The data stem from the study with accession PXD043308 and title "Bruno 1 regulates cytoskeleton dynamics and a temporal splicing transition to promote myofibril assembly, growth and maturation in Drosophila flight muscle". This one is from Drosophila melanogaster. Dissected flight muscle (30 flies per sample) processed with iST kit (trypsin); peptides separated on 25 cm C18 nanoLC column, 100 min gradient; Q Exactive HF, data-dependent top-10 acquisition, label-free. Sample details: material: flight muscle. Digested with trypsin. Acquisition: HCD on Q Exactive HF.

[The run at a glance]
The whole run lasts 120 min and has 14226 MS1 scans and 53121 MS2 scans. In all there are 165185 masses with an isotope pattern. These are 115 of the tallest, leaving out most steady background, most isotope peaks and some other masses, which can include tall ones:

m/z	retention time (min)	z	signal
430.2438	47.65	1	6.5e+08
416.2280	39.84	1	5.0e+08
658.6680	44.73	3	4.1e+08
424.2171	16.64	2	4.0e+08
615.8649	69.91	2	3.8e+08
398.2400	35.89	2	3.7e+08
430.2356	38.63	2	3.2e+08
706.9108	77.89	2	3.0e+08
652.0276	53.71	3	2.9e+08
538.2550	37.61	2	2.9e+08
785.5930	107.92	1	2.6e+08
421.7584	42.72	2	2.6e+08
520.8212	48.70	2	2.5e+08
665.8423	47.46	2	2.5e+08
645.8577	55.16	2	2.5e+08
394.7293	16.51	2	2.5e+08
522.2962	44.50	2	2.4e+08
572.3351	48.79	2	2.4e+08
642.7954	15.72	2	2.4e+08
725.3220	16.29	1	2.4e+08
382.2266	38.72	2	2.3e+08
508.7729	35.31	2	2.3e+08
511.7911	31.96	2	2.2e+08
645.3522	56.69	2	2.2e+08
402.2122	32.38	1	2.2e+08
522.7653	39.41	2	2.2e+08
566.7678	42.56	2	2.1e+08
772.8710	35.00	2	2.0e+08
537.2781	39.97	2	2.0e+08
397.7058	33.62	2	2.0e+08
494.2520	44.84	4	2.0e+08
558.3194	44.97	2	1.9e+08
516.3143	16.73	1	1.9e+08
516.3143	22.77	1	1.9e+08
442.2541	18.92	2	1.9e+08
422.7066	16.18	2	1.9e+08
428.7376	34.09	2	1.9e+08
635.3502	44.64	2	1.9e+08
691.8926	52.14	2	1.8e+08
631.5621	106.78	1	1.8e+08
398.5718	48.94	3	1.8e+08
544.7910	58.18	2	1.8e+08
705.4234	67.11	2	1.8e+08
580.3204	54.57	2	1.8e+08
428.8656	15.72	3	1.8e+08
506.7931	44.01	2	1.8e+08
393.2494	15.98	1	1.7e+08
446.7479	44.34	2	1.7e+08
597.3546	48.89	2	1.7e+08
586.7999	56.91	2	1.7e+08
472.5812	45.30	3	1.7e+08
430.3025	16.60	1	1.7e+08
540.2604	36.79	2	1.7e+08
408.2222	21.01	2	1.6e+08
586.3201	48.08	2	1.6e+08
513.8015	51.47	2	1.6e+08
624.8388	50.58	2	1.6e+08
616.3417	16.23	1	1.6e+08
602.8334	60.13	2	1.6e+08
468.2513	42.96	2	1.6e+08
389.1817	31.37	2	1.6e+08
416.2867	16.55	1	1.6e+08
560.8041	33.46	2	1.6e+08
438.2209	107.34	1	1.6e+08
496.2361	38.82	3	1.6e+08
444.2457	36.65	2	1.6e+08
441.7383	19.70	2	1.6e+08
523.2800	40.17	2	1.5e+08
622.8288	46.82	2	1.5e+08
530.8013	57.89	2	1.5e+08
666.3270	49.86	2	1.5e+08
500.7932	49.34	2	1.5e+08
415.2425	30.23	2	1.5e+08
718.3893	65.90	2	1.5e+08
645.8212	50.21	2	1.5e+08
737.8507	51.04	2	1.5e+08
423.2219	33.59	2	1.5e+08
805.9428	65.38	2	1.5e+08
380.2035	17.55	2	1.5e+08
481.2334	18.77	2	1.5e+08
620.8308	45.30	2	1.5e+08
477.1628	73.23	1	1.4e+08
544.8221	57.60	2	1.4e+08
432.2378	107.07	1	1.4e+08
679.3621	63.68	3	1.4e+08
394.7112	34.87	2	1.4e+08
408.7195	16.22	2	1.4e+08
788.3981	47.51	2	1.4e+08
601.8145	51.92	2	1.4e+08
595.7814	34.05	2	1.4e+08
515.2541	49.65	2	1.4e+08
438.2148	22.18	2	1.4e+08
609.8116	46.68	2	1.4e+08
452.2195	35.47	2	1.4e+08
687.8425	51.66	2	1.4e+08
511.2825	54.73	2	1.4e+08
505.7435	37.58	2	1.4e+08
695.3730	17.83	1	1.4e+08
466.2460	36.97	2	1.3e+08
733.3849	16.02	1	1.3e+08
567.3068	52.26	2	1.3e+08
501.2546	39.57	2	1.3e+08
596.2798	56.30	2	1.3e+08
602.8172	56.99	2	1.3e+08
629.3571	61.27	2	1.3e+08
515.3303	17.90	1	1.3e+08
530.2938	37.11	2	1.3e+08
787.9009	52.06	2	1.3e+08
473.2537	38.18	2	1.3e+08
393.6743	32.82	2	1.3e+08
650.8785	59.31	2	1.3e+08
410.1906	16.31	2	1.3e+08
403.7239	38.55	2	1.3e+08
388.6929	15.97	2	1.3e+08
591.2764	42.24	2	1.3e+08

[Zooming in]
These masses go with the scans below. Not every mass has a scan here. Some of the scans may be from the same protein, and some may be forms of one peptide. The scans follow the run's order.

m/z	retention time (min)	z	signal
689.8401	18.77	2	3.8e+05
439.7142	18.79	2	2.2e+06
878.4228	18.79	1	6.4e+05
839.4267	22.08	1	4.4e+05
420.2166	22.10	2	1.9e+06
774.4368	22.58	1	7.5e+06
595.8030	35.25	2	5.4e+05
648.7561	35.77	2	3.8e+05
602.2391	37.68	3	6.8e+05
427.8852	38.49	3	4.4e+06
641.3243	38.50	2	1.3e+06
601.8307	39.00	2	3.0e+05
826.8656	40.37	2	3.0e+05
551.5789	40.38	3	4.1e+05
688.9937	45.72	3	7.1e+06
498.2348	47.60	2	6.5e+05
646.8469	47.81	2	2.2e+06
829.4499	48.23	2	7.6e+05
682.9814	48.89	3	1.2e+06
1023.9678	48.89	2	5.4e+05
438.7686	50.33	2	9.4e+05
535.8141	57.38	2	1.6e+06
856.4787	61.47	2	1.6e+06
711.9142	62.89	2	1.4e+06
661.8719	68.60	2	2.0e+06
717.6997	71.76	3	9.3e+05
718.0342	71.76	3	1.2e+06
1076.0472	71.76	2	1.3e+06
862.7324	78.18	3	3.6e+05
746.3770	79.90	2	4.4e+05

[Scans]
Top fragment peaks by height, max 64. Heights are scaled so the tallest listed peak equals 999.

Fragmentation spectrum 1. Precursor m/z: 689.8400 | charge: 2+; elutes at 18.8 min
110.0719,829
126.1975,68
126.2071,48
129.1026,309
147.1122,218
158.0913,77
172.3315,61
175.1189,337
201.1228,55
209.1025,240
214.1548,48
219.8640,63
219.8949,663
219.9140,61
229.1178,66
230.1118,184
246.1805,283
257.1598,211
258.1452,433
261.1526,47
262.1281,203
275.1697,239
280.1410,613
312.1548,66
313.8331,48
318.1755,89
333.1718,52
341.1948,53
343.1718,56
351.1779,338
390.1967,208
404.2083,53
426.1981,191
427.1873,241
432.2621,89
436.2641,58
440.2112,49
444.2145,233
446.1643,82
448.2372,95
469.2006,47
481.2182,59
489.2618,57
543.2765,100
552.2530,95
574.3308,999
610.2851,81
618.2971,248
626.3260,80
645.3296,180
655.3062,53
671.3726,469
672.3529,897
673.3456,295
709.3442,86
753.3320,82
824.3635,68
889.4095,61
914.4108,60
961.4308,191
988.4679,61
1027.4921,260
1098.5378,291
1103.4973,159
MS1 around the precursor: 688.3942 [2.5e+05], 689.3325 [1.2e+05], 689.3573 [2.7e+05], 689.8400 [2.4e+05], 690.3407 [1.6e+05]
Possible identities:
#1 AAHALC(cam)QHVDQK as its M+1 isotope (confidence 0.99)
What each peak is: [(147.11, "y1"), (275.17, "y2"), (390.20, "y3"), (489.26, "y4"), (626.33, "y5"), (914.41, "y7"), (1027.49, "y8"), (1098.54, "y9"), (618.30, "y10²⁺"), (280.14, "b3"), (351.18, "b4"), (889.41, "b8"), (988.47, "b9"), (1103.50, "b10"), (552.25, "b10²⁺"), (129.10, "y1-H2O"), (257.16, "y2-H2O"), (258.15, "y2-NH3"), (262.13, "b3-H2O"), (333.17, "b4-H2O"), (110.07, "immonium H")]

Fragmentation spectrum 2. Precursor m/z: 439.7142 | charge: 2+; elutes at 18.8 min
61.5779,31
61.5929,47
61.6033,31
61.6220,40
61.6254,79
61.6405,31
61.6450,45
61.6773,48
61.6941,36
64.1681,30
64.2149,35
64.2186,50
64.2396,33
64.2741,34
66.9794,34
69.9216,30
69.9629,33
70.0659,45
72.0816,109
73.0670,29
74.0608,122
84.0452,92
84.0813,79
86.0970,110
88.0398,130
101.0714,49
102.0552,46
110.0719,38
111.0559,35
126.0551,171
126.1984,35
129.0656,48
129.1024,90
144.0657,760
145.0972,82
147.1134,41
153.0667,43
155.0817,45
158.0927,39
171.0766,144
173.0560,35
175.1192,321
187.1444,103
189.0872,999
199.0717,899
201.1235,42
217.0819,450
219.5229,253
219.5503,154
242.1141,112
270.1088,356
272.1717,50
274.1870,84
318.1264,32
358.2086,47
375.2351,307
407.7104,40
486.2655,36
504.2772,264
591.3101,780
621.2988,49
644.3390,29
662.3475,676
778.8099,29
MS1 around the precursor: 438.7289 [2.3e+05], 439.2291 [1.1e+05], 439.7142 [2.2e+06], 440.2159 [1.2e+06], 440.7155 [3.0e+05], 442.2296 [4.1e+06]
Possible identities:
#1 DTASETVR (confidence 0.99)
What each peak is: [(175.12, "y1"), (274.19, "y2"), (375.24, "y3"), (504.28, "y4"), (591.31, "y5"), (662.35, "y6"), (217.08, "b2"), (158.09, "y1-NH3"), (358.21, "y3-NH3"), (486.27, "y4-H2O"), (644.34, "y6-H2O"), (199.07, "b2-H2O"), (270.11, "b3-H2O"), (88.04, "a1"), (189.09, "a2"), (201.12, "int. TV"), (72.08, "immonium V"), (74.06, "immonium T"), (84.05, "immonium E-H2O"), (102.06, "immonium E")]

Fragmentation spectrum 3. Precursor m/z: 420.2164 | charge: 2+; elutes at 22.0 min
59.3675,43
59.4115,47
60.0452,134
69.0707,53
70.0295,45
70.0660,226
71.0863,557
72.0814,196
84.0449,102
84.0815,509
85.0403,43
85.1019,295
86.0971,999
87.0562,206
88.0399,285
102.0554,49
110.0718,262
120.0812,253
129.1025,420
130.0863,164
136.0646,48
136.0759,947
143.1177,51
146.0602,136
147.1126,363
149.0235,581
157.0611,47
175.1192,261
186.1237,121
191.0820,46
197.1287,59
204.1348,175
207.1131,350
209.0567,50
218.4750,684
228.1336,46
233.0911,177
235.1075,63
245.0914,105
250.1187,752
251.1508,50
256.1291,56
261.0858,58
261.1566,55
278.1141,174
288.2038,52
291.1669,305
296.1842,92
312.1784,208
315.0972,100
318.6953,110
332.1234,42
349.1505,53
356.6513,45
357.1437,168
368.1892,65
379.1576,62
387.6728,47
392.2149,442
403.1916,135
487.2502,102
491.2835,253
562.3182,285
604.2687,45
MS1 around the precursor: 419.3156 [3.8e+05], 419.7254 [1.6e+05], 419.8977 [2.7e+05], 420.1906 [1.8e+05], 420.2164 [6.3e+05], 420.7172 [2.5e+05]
Possible identities:
#1 NYAVTSGK (confidence 0.99)
What each peak is: [(147.11, "y1"), (204.13, "y2"), (291.17, "y3"), (392.21, "y4"), (491.28, "y5"), (562.32, "y6"), (278.11, "b2"), (349.15, "b3"), (129.10, "y1-H2O"), (130.09, "y1-NH3"), (186.12, "y2-H2O"), (261.09, "b2-NH3"), (332.12, "b3-NH3"), (87.06, "a1"), (250.12, "a2"), (60.05, "immonium S"), (72.08, "immonium V"), (84.08, "immonium K-NH3"), (136.08, "immonium Y")]

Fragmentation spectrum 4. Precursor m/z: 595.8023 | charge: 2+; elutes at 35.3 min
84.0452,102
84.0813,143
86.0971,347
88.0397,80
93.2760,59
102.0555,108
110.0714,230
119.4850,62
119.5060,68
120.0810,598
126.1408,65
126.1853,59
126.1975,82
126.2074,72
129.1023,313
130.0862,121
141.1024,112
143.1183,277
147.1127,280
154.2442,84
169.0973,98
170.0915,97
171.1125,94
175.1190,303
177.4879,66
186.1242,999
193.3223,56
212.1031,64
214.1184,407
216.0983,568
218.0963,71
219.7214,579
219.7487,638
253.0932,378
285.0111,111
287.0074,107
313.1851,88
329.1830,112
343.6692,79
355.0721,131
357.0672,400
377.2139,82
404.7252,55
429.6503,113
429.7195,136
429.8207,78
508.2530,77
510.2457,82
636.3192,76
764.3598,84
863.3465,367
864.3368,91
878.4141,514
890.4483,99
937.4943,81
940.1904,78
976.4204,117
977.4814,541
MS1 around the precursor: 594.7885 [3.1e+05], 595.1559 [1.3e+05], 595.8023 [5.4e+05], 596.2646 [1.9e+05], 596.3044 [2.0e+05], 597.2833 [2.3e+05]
Possible identities:
#1 NVVNQQMTTR (confidence 0.99)
What each peak is: [(175.12, "y1"), (377.21, "y3"), (508.25, "y4"), (636.32, "y5"), (878.41, "y7"), (977.48, "y8"), (214.12, "b2"), (313.19, "b3"), (186.12, "a2"), (84.05, "immonium Q-NH3")]

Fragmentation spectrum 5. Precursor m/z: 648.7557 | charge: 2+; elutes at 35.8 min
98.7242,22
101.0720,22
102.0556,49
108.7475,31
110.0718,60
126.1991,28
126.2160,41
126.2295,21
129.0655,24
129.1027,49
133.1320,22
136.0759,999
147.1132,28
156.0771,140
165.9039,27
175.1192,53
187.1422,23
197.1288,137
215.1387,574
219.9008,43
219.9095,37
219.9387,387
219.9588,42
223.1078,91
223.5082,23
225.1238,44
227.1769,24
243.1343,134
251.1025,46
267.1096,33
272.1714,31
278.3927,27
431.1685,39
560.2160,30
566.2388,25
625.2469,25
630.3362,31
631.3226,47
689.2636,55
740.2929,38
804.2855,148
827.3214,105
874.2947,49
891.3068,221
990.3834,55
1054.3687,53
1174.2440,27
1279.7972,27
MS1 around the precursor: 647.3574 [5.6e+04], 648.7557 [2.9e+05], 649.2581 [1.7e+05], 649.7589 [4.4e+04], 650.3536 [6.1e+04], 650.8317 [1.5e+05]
Possible identities:
#1 ELYSDEEM(ox)QH (confidence 0.99)
What each peak is: [(156.08, "y1"), (431.17, "y3"), (560.22, "y4"), (689.26, "y5"), (804.29, "y6"), (891.31, "y7"), (1054.37, "y8"), (243.13, "b2"), (267.11, "y2-NH3"), (827.32, "y7-CH4SO"), (874.29, "y7-NH3"), (990.38, "y8-CH4SO"), (225.12, "b2-H2O"), (102.06, "a1"), (215.14, "a2"), (223.11, "int. YS-CO"), (251.10, "int. YS"), (101.07, "immonium Q"), (110.07, "immonium H"), (136.08, "immonium Y")]

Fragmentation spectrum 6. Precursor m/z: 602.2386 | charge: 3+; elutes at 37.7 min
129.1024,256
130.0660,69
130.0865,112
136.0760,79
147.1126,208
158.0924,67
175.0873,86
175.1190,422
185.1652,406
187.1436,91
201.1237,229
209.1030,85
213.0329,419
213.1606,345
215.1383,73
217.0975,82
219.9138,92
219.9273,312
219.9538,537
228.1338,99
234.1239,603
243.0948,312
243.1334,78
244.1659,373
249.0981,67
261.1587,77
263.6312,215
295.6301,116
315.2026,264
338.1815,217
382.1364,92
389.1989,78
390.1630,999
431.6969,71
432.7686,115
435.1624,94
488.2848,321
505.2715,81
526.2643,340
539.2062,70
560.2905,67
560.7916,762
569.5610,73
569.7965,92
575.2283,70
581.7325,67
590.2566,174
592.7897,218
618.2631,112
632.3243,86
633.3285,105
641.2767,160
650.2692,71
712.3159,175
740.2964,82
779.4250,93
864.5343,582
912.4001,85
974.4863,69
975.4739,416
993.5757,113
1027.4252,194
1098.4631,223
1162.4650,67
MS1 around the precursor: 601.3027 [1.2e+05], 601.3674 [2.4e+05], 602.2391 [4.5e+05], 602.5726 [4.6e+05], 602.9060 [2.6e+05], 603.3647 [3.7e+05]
Possible identities:
#1 NFDEHADAEADHM(ox)MR (confidence 0.45)
#2 NFDEHADAEADHMM(ox)R (confidence 0.45)
What each peak is (best match): [(175.12, "y1"), (590.26, "y4"), (295.63, "y4²⁺"), (1162.47, "y10"), (581.73, "y10²⁺"), (650.27, "y11²⁺"), (158.09, "y1-NH3"), (389.20, "y3-CH4SO"), (263.63, "y4-CH4SO²⁺"), (712.32, "y6-CH4SO"), (912.40, "y8-CH4SO"), (1027.43, "y9-CH4SO"), (1098.46, "y10-CH4SO"), (618.26, "y11-CH4SO²⁺"), (234.12, "a2")]

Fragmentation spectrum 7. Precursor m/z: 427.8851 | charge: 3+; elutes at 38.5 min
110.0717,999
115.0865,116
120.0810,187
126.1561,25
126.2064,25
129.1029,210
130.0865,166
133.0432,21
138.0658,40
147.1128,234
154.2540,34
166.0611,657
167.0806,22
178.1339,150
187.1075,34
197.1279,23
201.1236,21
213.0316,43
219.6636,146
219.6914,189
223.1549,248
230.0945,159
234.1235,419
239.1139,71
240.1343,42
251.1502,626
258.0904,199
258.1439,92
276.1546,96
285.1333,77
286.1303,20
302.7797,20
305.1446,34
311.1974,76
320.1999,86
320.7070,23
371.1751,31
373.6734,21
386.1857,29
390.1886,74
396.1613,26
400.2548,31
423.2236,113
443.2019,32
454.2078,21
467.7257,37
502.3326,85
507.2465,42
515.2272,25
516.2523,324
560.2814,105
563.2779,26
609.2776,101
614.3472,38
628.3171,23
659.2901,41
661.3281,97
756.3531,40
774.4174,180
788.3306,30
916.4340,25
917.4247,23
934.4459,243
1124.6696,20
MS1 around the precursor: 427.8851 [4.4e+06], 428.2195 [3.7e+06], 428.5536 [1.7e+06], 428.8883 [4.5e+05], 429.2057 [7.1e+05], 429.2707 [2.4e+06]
Possible identities:
#1 IHPC(cam)LTHFEK (confidence 0.99)
What each peak is: [(147.11, "y1"), (276.15, "y2"), (423.22, "y3"), (560.28, "y4"), (661.33, "y5"), (774.42, "y6"), (934.45, "y7"), (467.73, "y7²⁺"), (516.25, "y8²⁺"), (390.19, "y9³⁺"), (251.15, "b2"), (129.10, "y1-H2O"), (130.09, "y1-NH3"), (258.14, "y2-H2O"), (916.43, "y7-H2O"), (917.42, "y7-NH3"), (507.25, "y8-H2O²⁺"), (223.15, "a2"), (230.09, "int. PC(cam)-CO"), (239.11, "int. TH"), (258.09, "int. PC(cam)"), (285.13, "int. HF"), (371.18, "int. PC(cam)L"), (515.23, "int. THFE"), (609.28, "int. PC(cam)LTH"), (756.35, "int. PC(cam)LTHF"), (110.07, "immonium H"), (120.08, "immonium F"), (133.04, "immonium C(cam)")]

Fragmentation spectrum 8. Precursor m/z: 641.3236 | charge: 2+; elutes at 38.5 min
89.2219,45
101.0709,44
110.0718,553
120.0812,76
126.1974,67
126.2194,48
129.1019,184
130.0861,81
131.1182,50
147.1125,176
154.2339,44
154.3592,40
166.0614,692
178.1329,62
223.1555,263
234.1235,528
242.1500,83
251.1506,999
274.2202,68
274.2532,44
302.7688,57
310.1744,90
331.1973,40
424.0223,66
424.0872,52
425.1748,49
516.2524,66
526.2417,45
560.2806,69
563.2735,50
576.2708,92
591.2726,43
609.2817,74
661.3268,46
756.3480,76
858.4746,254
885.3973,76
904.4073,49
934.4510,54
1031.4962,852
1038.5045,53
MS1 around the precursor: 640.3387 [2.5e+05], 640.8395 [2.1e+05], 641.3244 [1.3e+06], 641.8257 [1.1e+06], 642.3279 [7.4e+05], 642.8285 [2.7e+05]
Same neutral mass as scan 7, at another charge and at about the same time. Recurring here: scan 7's b2, y1, y4, y5, y7 and y8²⁺.
Possible identities:
#1 IHPC(cam)LTHFEK (confidence 0.99)
What each peak is: [(147.11, "y1"), (560.28, "y4"), (661.33, "y5"), (934.45, "y7"), (1031.50, "y8"), (516.25, "y8²⁺"), (251.15, "b2"), (129.10, "y1-H2O"), (130.09, "y1-NH3"), (576.27, "y9-NH3²⁺"), (223.16, "a2"), (609.28, "int. PC(cam)LTH"), (756.35, "int. PC(cam)LTHF"), (110.07, "immonium H"), (120.08, "immonium F")]

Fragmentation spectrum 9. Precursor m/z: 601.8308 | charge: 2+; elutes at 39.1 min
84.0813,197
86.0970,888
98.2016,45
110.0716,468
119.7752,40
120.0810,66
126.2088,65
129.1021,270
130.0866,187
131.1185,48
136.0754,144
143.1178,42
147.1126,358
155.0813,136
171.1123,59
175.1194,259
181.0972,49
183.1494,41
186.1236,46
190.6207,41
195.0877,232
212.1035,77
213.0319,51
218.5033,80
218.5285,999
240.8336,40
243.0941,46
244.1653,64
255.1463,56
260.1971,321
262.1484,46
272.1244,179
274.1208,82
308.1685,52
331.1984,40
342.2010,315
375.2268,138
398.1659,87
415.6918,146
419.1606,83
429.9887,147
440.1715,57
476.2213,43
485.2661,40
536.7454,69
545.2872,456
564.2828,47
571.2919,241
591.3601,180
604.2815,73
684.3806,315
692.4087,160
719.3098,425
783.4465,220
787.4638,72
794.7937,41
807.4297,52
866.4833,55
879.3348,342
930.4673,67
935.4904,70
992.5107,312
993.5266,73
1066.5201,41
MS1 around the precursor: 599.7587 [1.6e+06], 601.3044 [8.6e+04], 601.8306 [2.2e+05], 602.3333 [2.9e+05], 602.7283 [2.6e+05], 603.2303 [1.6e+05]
Possible identities:
#1 IPGGADTPPHLK (confidence 0.99)
What each peak is: [(147.11, "y1"), (260.20, "y2"), (591.36, "y5"), (692.41, "y6"), (807.43, "y7"), (935.49, "y9"), (992.51, "y10"), (545.29, "y11²⁺"), (129.10, "y1-H2O"), (130.09, "y1-NH3"), (183.15, "a2"), (212.10, "int. PGG"), (398.17, "int. PGGAD"), (84.08, "immonium K-NH3"), (86.10, "immonium L/I"), (110.07, "immonium H")]

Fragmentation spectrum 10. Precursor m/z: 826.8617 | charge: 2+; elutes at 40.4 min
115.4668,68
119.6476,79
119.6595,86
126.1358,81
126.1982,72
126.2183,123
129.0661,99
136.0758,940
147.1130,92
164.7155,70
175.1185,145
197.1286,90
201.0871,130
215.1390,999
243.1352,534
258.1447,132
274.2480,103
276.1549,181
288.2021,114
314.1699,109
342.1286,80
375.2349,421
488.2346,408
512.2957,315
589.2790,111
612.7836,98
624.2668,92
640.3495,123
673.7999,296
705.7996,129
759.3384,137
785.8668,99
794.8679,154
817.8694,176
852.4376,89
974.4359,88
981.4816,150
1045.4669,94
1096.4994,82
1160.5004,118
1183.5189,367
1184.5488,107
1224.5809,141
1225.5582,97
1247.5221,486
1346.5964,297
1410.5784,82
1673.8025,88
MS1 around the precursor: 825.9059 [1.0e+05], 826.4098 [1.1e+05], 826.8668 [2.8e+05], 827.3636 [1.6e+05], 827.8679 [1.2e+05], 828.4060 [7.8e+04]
Relative to scan 5, this peptide measures about 356.21 Da heavier. Shared peaks include scan 5's b2. Shifted by that mass: scan 5's y1 to 512.30 (y4 here), y5 to 1045.47 (y8 here), y6 to 1160.50 (y9 here), y7 to 1247.52 (y10 here), y8 to 1410.58 (y11 here).
Possible identities:
#1 ELYSDEEM(ox)QHSLR (confidence 0.99)
What each peak is: [(175.12, "y1"), (288.20, "y2"), (375.23, "y3"), (512.30, "y4"), (640.35, "y5"), (1045.47, "y8"), (1160.50, "y9"), (1247.52, "y10"), (624.27, "y10²⁺"), (1410.58, "y11"), (705.80, "y11²⁺"), (243.14, "b2"), (1096.50, "y9-CH4SO"), (1346.60, "y11-CH4SO"), (673.80, "y11-CH4SO²⁺"), (215.14, "a2"), (794.87, "p-CH4SO²⁺"), (817.87, "p-H2O²⁺"), (136.08, "immonium Y")]

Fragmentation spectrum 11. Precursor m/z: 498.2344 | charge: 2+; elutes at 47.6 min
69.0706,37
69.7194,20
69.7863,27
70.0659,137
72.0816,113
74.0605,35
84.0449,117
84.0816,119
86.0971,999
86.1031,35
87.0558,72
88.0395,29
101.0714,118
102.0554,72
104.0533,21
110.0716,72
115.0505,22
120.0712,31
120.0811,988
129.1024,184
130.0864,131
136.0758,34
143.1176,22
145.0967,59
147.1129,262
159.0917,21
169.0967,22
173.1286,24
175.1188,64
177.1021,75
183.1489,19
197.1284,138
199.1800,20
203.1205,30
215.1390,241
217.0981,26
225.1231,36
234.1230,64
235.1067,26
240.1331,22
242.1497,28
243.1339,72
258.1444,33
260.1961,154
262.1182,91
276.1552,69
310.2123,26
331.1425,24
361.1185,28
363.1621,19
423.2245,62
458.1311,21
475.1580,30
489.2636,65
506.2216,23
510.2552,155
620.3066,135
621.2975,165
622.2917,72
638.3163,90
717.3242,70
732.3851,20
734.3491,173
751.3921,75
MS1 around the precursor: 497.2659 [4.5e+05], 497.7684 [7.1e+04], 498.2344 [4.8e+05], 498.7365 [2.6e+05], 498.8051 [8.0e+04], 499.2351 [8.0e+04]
Possible identities:
#1 GGFNMNDIK (confidence 0.99)
What each peak is: [(147.11, "y1"), (260.20, "y2"), (489.26, "y4"), (620.31, "y5"), (734.35, "y6"), (115.05, "b2"), (262.12, "b3"), (129.10, "y1-H2O"), (130.09, "y1-NH3"), (717.32, "y6-NH3"), (87.06, "a2"), (234.12, "a3"), (361.12, "int. MND"), (475.16, "int. NMND"), (84.08, "immonium K-NH3"), (86.10, "immonium L/I"), (88.04, "immonium D"), (104.05, "immonium M"), (120.08, "immonium F")]

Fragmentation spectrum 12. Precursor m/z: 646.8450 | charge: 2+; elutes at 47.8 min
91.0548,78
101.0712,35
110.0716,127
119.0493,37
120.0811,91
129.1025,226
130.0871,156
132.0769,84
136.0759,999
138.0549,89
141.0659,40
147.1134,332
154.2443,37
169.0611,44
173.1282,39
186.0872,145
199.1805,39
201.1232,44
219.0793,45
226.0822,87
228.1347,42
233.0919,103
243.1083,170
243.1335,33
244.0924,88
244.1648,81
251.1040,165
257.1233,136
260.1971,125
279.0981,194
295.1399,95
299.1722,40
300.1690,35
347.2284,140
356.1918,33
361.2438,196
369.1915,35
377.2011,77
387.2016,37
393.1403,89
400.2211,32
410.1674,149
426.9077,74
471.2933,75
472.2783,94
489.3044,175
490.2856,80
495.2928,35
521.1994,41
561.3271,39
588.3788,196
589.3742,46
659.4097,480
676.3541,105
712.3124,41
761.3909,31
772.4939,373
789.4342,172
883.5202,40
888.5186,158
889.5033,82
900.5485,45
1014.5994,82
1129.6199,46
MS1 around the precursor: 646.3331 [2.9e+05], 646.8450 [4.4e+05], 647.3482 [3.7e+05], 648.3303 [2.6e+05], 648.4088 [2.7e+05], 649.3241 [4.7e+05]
Possible identities:
#1 YDNQLAVQTLK (confidence 0.99)
What each peak is: [(147.11, "y1"), (260.20, "y2"), (361.24, "y3"), (489.30, "y4"), (588.38, "y5"), (659.41, "y6"), (772.49, "y7"), (900.55, "y8"), (1014.60, "y9"), (1129.62, "y10"), (279.10, "b2"), (393.14, "b3"), (521.20, "b4"), (129.10, "y1-H2O"), (130.09, "y1-NH3"), (471.29, "y4-H2O"), (472.28, "y4-NH3"), (883.52, "y8-NH3"), (251.10, "a2"), (228.13, "int. VQ"), (243.11, "int. NQ"), (299.17, "int. AVQ"), (356.19, "int. NQL"), (400.22, "int. AVQT"), (101.07, "immonium Q"), (136.08, "immonium Y")]

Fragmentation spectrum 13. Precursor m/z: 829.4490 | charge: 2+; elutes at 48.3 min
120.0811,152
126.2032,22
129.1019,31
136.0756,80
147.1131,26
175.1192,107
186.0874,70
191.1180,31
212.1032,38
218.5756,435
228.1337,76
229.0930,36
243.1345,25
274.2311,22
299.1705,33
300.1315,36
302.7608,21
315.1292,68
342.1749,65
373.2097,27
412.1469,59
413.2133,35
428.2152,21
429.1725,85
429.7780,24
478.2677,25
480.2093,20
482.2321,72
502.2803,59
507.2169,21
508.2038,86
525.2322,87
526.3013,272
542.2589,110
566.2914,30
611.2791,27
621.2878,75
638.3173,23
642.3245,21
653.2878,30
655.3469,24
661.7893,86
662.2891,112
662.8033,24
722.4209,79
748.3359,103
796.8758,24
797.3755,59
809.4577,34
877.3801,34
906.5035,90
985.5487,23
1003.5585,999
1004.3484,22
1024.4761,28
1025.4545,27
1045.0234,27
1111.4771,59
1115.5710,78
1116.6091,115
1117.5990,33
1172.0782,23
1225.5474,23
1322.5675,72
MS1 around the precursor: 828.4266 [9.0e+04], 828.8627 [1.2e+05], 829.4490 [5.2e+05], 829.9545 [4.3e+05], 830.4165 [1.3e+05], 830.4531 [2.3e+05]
Possible identities:
#1 LNNAEIPPSPVPQGPK (confidence 0.99)
What each peak is: [(147.11, "y1"), (526.30, "y5"), (722.42, "y7"), (809.46, "y8"), (906.50, "y9"), (1003.56, "y10"), (502.28, "y10²⁺"), (228.13, "b2"), (342.17, "b3"), (413.21, "b4"), (542.26, "b5"), (655.35, "b6"), (129.10, "y1-H2O"), (985.55, "y10-H2O"), (525.23, "b5-NH3"), (638.32, "b6-NH3"), (1115.57, "b11-NH3"), (186.09, "int. NA"), (229.09, "int. NN"), (243.13, "int. EI"), (300.13, "int. NNA"), (315.13, "int. NAE"), (428.22, "int. NAEI"), (429.17, "int. NNAE"), (478.27, "int. PPSPV")]

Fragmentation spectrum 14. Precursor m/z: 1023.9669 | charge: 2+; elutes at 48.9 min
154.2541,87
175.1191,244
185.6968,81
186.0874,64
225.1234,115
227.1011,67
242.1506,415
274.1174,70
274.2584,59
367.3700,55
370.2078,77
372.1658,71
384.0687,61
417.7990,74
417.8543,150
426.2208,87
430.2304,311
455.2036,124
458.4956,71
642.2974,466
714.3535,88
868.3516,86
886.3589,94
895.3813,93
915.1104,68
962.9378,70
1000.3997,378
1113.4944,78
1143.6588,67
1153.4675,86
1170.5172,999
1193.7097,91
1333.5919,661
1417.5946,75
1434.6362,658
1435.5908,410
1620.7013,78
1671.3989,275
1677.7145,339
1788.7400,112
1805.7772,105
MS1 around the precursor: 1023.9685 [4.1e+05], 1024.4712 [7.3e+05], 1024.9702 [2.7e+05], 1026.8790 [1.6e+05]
Possible identities:
#1 IQQGWTYGLNEDSENHR (confidence 0.99)
What each peak is: [(175.12, "y1"), (426.22, "y3"), (642.30, "y5"), (886.36, "y7"), (1000.40, "y8"), (1113.49, "y9"), (1170.52, "y10"), (1333.59, "y11"), (1434.64, "y12"), (1620.70, "y13"), (1677.71, "y14"), (1805.78, "y15"), (242.15, "b2"), (370.21, "b3"), (714.35, "b6"), (868.35, "y7-H2O"), (1153.47, "y10-NH3"), (1417.59, "y12-NH3"), (1788.74, "y15-NH3"), (225.12, "b2-NH3"), (186.09, "int. QG"), (372.17, "int. QGW")]

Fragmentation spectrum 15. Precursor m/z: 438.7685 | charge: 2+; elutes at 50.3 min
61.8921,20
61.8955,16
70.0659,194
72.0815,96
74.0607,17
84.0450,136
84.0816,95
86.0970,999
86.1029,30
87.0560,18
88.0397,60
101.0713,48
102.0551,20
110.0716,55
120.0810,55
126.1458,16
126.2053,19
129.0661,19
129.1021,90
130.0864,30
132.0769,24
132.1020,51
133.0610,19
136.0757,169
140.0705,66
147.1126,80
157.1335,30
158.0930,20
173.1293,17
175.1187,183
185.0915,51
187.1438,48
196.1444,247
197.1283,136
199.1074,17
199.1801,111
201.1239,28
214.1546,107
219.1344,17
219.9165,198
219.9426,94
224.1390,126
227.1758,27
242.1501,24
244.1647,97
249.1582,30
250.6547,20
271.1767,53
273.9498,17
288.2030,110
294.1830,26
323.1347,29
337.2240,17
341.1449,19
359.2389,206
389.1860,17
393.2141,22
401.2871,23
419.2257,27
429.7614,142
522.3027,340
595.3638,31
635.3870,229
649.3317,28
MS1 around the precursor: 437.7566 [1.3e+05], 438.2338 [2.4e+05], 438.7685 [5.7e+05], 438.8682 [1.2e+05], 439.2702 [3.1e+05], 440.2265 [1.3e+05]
Possible identities:
#1 QLLYAIR (confidence 0.99)
What each peak is: [(175.12, "y1"), (288.20, "y2"), (359.24, "y3"), (522.30, "y4"), (635.39, "y5"), (242.15, "b2"), (158.09, "y1-NH3"), (271.18, "y2-NH3"), (224.14, "b2-H2O"), (337.22, "b3-H2O"), (101.07, "a1"), (214.15, "a2"), (429.76, "p-H2O²⁺"), (199.18, "int. LL-CO"), (227.18, "int. LL"), (84.05, "immonium Q-NH3"), (86.10, "immonium L/I"), (136.08, "immonium Y")]

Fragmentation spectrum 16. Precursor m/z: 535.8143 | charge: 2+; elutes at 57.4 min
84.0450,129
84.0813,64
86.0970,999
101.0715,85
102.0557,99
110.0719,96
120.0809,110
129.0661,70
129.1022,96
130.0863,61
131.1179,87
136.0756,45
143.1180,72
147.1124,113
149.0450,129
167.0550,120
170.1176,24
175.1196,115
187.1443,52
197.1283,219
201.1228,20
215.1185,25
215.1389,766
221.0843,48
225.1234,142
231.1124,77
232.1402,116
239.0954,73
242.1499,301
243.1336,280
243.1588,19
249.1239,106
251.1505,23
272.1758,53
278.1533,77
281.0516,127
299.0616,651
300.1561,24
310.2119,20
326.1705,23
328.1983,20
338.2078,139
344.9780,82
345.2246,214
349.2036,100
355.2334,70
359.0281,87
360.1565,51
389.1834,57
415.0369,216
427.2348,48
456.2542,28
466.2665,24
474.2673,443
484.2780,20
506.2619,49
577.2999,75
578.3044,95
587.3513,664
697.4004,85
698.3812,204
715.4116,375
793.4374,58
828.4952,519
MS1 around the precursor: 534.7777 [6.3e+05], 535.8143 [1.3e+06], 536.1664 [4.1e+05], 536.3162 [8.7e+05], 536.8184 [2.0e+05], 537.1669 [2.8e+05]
Possible identities:
#1 EILQIELGR (confidence 0.99)
What each peak is: [(175.12, "y1"), (232.14, "y2"), (345.22, "y3"), (474.27, "y4"), (587.35, "y5"), (715.41, "y6"), (828.50, "y7"), (243.13, "b2"), (484.28, "b4"), (328.20, "y3-NH3"), (456.25, "y4-H2O"), (697.40, "y6-H2O"), (698.38, "y6-NH3"), (349.20, "y6-H2O²⁺"), (225.12, "b2-H2O"), (338.21, "b3-H2O"), (466.27, "b4-H2O"), (102.06, "a1"), (215.14, "a2"), (242.15, "int. LQ"), (300.16, "int. ELG"), (355.23, "int. ILQ"), (84.05, "immonium E-H2O"), (86.10, "immonium L/I"), (101.07, "immonium Q")]

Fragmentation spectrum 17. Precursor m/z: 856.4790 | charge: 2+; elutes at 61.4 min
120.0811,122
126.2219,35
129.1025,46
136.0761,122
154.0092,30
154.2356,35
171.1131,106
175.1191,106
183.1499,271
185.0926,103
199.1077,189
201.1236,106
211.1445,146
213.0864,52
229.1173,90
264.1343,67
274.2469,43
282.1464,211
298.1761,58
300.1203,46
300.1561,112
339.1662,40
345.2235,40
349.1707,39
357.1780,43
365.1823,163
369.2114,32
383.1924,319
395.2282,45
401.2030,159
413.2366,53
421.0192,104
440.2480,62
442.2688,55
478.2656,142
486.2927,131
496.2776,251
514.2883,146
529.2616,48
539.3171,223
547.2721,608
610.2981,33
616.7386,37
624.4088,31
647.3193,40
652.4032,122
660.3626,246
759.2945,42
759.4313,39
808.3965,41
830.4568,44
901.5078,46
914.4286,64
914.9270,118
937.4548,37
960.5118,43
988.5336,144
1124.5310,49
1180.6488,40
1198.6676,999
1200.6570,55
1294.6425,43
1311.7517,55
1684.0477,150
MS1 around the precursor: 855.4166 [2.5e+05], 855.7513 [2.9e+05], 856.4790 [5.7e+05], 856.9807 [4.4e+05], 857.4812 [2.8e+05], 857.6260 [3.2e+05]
Possible identities:
#1 TPTTLPLSAAVLPTSDK (confidence 0.99)
What each peak is: [(349.17, "y3"), (547.27, "y5"), (660.36, "y6"), (759.43, "y7"), (830.46, "y8"), (901.51, "y9"), (988.53, "y10"), (1198.67, "y12"), (1311.75, "y13"), (199.11, "b2"), (300.16, "b3"), (401.20, "b4"), (514.29, "b5"), (129.10, "y1-H2O"), (529.26, "y5-H2O"), (1180.65, "y12-H2O"), (282.15, "b3-H2O"), (383.19, "b4-H2O"), (496.28, "b5-H2O"), (171.11, "a2"), (486.29, "a5"), (183.15, "int. LP-CO"), (201.12, "int. LS"), (211.14, "int. LP"), (298.18, "int. PLS"), (369.21, "int. PLSA"), (413.24, "int. PTTL"), (440.25, "int. PLSAA"), (539.32, "int. PLSAAV")]

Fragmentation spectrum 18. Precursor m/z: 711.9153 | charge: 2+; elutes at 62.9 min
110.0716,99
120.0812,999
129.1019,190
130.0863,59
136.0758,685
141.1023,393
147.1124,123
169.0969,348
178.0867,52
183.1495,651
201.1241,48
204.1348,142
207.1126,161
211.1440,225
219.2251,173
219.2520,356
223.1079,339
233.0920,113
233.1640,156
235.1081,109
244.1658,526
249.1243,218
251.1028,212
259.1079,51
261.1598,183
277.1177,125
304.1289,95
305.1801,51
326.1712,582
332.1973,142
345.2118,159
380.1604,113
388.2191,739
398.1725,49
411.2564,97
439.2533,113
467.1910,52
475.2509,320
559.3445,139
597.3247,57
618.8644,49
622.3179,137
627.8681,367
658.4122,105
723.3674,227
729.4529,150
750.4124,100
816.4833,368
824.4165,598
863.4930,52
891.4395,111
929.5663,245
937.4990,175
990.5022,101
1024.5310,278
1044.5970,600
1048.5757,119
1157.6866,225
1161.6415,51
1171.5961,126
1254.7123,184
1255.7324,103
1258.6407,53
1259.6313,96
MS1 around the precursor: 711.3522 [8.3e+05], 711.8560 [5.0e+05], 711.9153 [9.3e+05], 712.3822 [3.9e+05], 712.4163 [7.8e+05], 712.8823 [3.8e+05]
Possible identities:
#1 PAPLDLSAVTLTPK (confidence 0.99)
What each peak is: [(147.11, "y1"), (244.17, "y2"), (345.21, "y3"), (559.34, "y5"), (658.41, "y6"), (729.45, "y7"), (816.48, "y8"), (929.57, "y9"), (1044.60, "y10"), (1157.69, "y11"), (627.87, "y12²⁺"), (169.10, "b2"), (129.10, "y1-H2O"), (130.09, "y1-NH3"), (618.86, "y12-H2O²⁺"), (1161.64, "b12-H2O"), (141.10, "a2"), (326.17, "int. PLD"), (439.25, "int. PLDL"), (597.32, "int. PLDLSA")]

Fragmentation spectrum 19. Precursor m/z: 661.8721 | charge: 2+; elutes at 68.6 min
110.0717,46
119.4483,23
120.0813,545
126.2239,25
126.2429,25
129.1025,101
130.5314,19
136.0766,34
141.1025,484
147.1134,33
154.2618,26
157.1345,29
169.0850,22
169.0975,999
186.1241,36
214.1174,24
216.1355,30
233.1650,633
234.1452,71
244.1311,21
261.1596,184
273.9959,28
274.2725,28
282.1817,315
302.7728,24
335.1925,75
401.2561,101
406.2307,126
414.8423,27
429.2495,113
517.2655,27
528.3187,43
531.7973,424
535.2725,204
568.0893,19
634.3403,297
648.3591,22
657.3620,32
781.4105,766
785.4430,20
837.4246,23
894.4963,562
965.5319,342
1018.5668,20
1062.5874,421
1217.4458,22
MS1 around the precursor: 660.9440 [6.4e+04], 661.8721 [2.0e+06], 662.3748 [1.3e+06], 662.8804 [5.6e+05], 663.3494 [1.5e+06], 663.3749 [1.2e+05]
Possible identities:
#1 LFPAIFVEATSK (confidence 0.99)
What each peak is: [(147.11, "y1"), (234.15, "y2"), (335.19, "y3"), (406.23, "y4"), (535.27, "y5"), (634.34, "y6"), (781.41, "y7"), (894.50, "y8"), (965.53, "y9"), (1062.59, "y10"), (531.80, "y10²⁺"), (261.16, "b2"), (429.25, "b4"), (129.10, "y1-H2O"), (216.14, "y2-H2O"), (517.27, "y5-H2O"), (233.17, "a2"), (401.26, "a4"), (141.10, "int. PA-CO"), (169.10, "int. PA"), (282.18, "int. PAI"), (528.32, "int. PAIFV"), (657.36, "int. PAIFVE"), (120.08, "immonium F")]

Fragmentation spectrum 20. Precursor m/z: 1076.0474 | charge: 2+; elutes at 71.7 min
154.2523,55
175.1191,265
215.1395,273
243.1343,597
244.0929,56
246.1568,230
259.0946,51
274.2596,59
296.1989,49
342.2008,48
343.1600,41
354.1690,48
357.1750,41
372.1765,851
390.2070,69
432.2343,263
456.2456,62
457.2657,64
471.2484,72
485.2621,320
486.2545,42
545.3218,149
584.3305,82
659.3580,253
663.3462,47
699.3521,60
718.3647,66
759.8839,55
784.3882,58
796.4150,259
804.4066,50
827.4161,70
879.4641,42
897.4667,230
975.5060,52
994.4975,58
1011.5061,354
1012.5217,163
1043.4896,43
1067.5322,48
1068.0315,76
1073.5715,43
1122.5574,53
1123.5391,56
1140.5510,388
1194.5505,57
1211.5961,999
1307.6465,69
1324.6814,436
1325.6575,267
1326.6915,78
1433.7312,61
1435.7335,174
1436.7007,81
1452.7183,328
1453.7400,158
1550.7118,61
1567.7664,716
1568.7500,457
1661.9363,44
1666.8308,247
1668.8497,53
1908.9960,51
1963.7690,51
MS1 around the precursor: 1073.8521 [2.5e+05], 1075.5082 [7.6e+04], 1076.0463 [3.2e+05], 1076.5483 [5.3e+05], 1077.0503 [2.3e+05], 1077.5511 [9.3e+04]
Possible identities:
#1 LEELVDQLAENTHNLWAR (confidence 0.99)
What each peak is: [(175.12, "y1"), (246.16, "y2"), (432.23, "y3"), (545.32, "y4"), (659.36, "y5"), (796.42, "y6"), (897.47, "y7"), (1011.51, "y8"), (1140.55, "y9"), (1211.60, "y10"), (1324.68, "y11"), (1452.72, "y12"), (1567.77, "y13"), (784.39, "y13²⁺"), (1666.83, "y14"), (243.13, "b2"), (372.18, "b3"), (485.26, "b4"), (584.33, "b5"), (699.35, "b6"), (827.42, "b7"), (879.46, "y7-H2O"), (1194.55, "y10-NH3"), (1307.65, "y11-NH3"), (1435.73, "y12-NH3"), (718.36, "y12-NH3²⁺"), (1550.71, "y13-NH3"), (354.17, "b3-H2O"), (994.50, "b9-NH3"), (1122.56, "b10-H2O"), (1123.54, "b10-NH3"), (215.14, "a2"), (457.27, "a4"), (1067.53, "p-NH3²⁺"), (244.09, "int. DQ"), (259.09, "int. EE"), (342.20, "int. ELV"), (343.16, "int. VDQ"), (357.18, "int. DQL"), (456.25, "int. LVDQ"), (471.25, "int. EELV"), (1068.03, "p-NH3²⁺ M+1")]

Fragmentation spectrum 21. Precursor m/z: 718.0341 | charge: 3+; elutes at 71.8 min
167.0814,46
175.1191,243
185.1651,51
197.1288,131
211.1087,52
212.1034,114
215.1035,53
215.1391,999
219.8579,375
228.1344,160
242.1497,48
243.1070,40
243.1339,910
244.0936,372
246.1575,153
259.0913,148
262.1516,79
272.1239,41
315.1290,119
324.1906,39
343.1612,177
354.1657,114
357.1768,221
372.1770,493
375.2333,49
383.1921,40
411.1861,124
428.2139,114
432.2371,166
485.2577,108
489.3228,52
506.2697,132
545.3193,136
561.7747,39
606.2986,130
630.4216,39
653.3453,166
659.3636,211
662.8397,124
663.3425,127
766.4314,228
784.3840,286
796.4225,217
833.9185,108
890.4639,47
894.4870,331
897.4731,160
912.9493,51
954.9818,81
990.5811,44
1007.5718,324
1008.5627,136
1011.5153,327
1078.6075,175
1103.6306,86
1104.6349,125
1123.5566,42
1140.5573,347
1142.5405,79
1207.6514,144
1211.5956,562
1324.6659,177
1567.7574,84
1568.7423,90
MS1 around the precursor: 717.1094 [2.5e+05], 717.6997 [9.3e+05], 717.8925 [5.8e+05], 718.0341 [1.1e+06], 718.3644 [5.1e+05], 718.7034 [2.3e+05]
Possible identities:
#1 LEELVDQLAENTHNLWAR as its M+1 isotope (confidence 0.99)
What each peak is: [(175.12, "y1"), (246.16, "y2"), (432.24, "y3"), (545.32, "y4"), (659.36, "y5"), (796.42, "y6"), (897.47, "y7"), (1011.52, "y8"), (506.27, "y8²⁺"), (1211.60, "y10"), (606.30, "y10²⁺"), (1324.67, "y11"), (662.84, "y11²⁺"), (1567.76, "y13"), (784.38, "y13²⁺"), (833.92, "y14²⁺"), (890.46, "y15²⁺"), (954.98, "y16²⁺"), (243.13, "b2"), (372.18, "b3"), (485.26, "b4"), (561.77, "y9-H2O²⁺"), (354.17, "b3-H2O"), (1123.56, "b10-NH3"), (215.14, "a2"), (215.10, "int. VD"), (228.13, "int. NL"), (242.15, "int. QL"), (244.09, "int. DQ"), (259.09, "int. EE"), (315.13, "int. AEN"), (343.16, "int. VDQ"), (357.18, "int. DQL"), (428.21, "int. DQLA"), (663.34, "y11²⁺ M+1")]

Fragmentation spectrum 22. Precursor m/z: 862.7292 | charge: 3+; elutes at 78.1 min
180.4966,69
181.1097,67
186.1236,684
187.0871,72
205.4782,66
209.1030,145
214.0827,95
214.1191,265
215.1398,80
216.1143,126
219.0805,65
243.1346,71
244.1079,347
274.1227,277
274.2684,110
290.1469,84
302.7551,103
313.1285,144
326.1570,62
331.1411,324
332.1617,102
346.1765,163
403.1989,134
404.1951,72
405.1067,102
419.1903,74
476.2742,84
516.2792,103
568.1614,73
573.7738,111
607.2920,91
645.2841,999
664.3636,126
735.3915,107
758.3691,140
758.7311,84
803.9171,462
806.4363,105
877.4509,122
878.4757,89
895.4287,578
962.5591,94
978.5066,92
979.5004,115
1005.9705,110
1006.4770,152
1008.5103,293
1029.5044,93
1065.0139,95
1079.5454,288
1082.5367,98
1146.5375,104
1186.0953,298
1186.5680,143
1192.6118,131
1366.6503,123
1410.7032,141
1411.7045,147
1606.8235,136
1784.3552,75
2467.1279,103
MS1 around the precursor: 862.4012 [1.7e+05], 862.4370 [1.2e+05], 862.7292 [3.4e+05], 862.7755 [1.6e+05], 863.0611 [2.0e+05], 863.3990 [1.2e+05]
Possible identities:
#1 GWSMLC(cam)EDPVSMLALHIPEEDR as its M+1 isotope (confidence 0.90)
What each peak is: [(290.15, "y2"), (419.19, "y3"), (645.28, "y5"), (758.37, "y6"), (895.43, "y7"), (1008.51, "y8"), (1079.55, "y9"), (1410.70, "y12"), (1606.82, "y14"), (803.92, "y14²⁺"), (1005.97, "y17²⁺"), (244.11, "b2"), (331.14, "b3"), (313.13, "b3-H2O"), (216.11, "a2"), (219.08, "int. SM"), (274.12, "int. LC(cam)"), (332.16, "int. SML"), (403.20, "int. SMLA"), (405.11, "int. C(cam)ED"), (1006.48, "y17²⁺ M+1"), (1411.70, "y12 M+1")]

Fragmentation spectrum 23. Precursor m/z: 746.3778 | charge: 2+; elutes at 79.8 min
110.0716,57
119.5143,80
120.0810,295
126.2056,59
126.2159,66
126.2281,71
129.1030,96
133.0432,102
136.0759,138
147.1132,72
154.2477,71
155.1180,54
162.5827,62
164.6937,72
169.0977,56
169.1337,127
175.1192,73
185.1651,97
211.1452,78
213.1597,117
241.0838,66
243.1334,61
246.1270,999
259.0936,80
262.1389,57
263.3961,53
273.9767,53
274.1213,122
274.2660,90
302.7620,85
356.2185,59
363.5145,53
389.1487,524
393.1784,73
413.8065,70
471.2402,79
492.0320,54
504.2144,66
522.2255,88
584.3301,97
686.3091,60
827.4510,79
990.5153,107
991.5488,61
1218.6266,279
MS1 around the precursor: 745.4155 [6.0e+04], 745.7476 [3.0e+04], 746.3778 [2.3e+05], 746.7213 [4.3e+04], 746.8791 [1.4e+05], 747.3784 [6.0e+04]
Possible identities:
#1 C(cam)IDILELIEMDK (confidence 0.99)
What each peak is: [(147.11, "y1"), (262.14, "y2"), (393.18, "y3"), (522.23, "y4"), (990.52, "y8"), (1218.63, "y10"), (274.12, "b2"), (389.15, "b3"), (129.10, "y1-H2O"), (504.21, "y4-H2O"), (133.04, "a1"), (246.13, "a2"), (243.13, "int. LE"), (356.22, "int. ILE"), (471.24, "int. DILE")]

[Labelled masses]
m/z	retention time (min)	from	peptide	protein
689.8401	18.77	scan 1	AAHALC(cam)QHVDQK as its M+1 isotope	RyR
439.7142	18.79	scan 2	DTASETVR	RyR
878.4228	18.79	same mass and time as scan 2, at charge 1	DTASETVR	RyR
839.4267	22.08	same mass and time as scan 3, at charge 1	NYAVTSGK	RyR
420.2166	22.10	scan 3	NYAVTSGK	RyR
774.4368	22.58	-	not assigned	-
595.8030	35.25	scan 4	NVVNQQMTTR	RyR
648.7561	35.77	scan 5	ELYSDEEM(ox)QH	RyR
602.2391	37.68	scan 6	NFDEHADAEADHM(ox)MR (site uncertain)	RyR
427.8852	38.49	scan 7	IHPC(cam)LTHFEK	RyR
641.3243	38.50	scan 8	IHPC(cam)LTHFEK	RyR
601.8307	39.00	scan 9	IPGGADTPPHLK	RyR
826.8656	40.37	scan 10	ELYSDEEM(ox)QHSLR	RyR
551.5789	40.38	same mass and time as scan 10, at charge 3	ELYSDEEM(ox)QHSLR	RyR
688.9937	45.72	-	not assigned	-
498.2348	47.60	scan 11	GGFNMNDIK	RyR
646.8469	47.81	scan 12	YDNQLAVQTLK	RyR
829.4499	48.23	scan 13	LNNAEIPPSPVPQGPK	RyR
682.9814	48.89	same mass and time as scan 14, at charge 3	IQQGWTYGLNEDSENHR	RyR
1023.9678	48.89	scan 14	IQQGWTYGLNEDSENHR	RyR
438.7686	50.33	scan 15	QLLYAIR	RyR
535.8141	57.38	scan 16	EILQIELGR	RyR
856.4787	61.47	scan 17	TPTTLPLSAAVLPTSDK	RyR
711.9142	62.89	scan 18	PAPLDLSAVTLTPK	RyR
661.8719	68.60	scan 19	LFPAIFVEATSK	RyR
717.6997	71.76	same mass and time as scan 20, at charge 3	LEELVDQLAENTHNLWAR	RyR
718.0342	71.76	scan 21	LEELVDQLAENTHNLWAR as its M+1 isotope	RyR
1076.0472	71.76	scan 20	LEELVDQLAENTHNLWAR	RyR
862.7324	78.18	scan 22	GWSMLC(cam)EDPVSMLALHIPEEDR as its M+1 isotope	RyR
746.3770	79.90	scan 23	C(cam)IDILELIEMDK	RyR

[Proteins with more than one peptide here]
- Scans 1, 2, 3, 4, 5, 6, 7, 8, 9, 10, 11, 12, 13, 14, 15, 16, 17, 18, 19, 20, 21, 22 and 23: 21 peptides of Ryanodine receptor (RyR, Q24498). These scans cover residues 906-915, 923-933, 969-1000, 1003-1019, 1039-1046, 1086-1093, 1269-1280, 1354-1362, 1367-1381, 1471-1480, 1486-1501, 1650-1687, 1727-1760, 1783-1801 and 1846-1858 of its 5127 residues.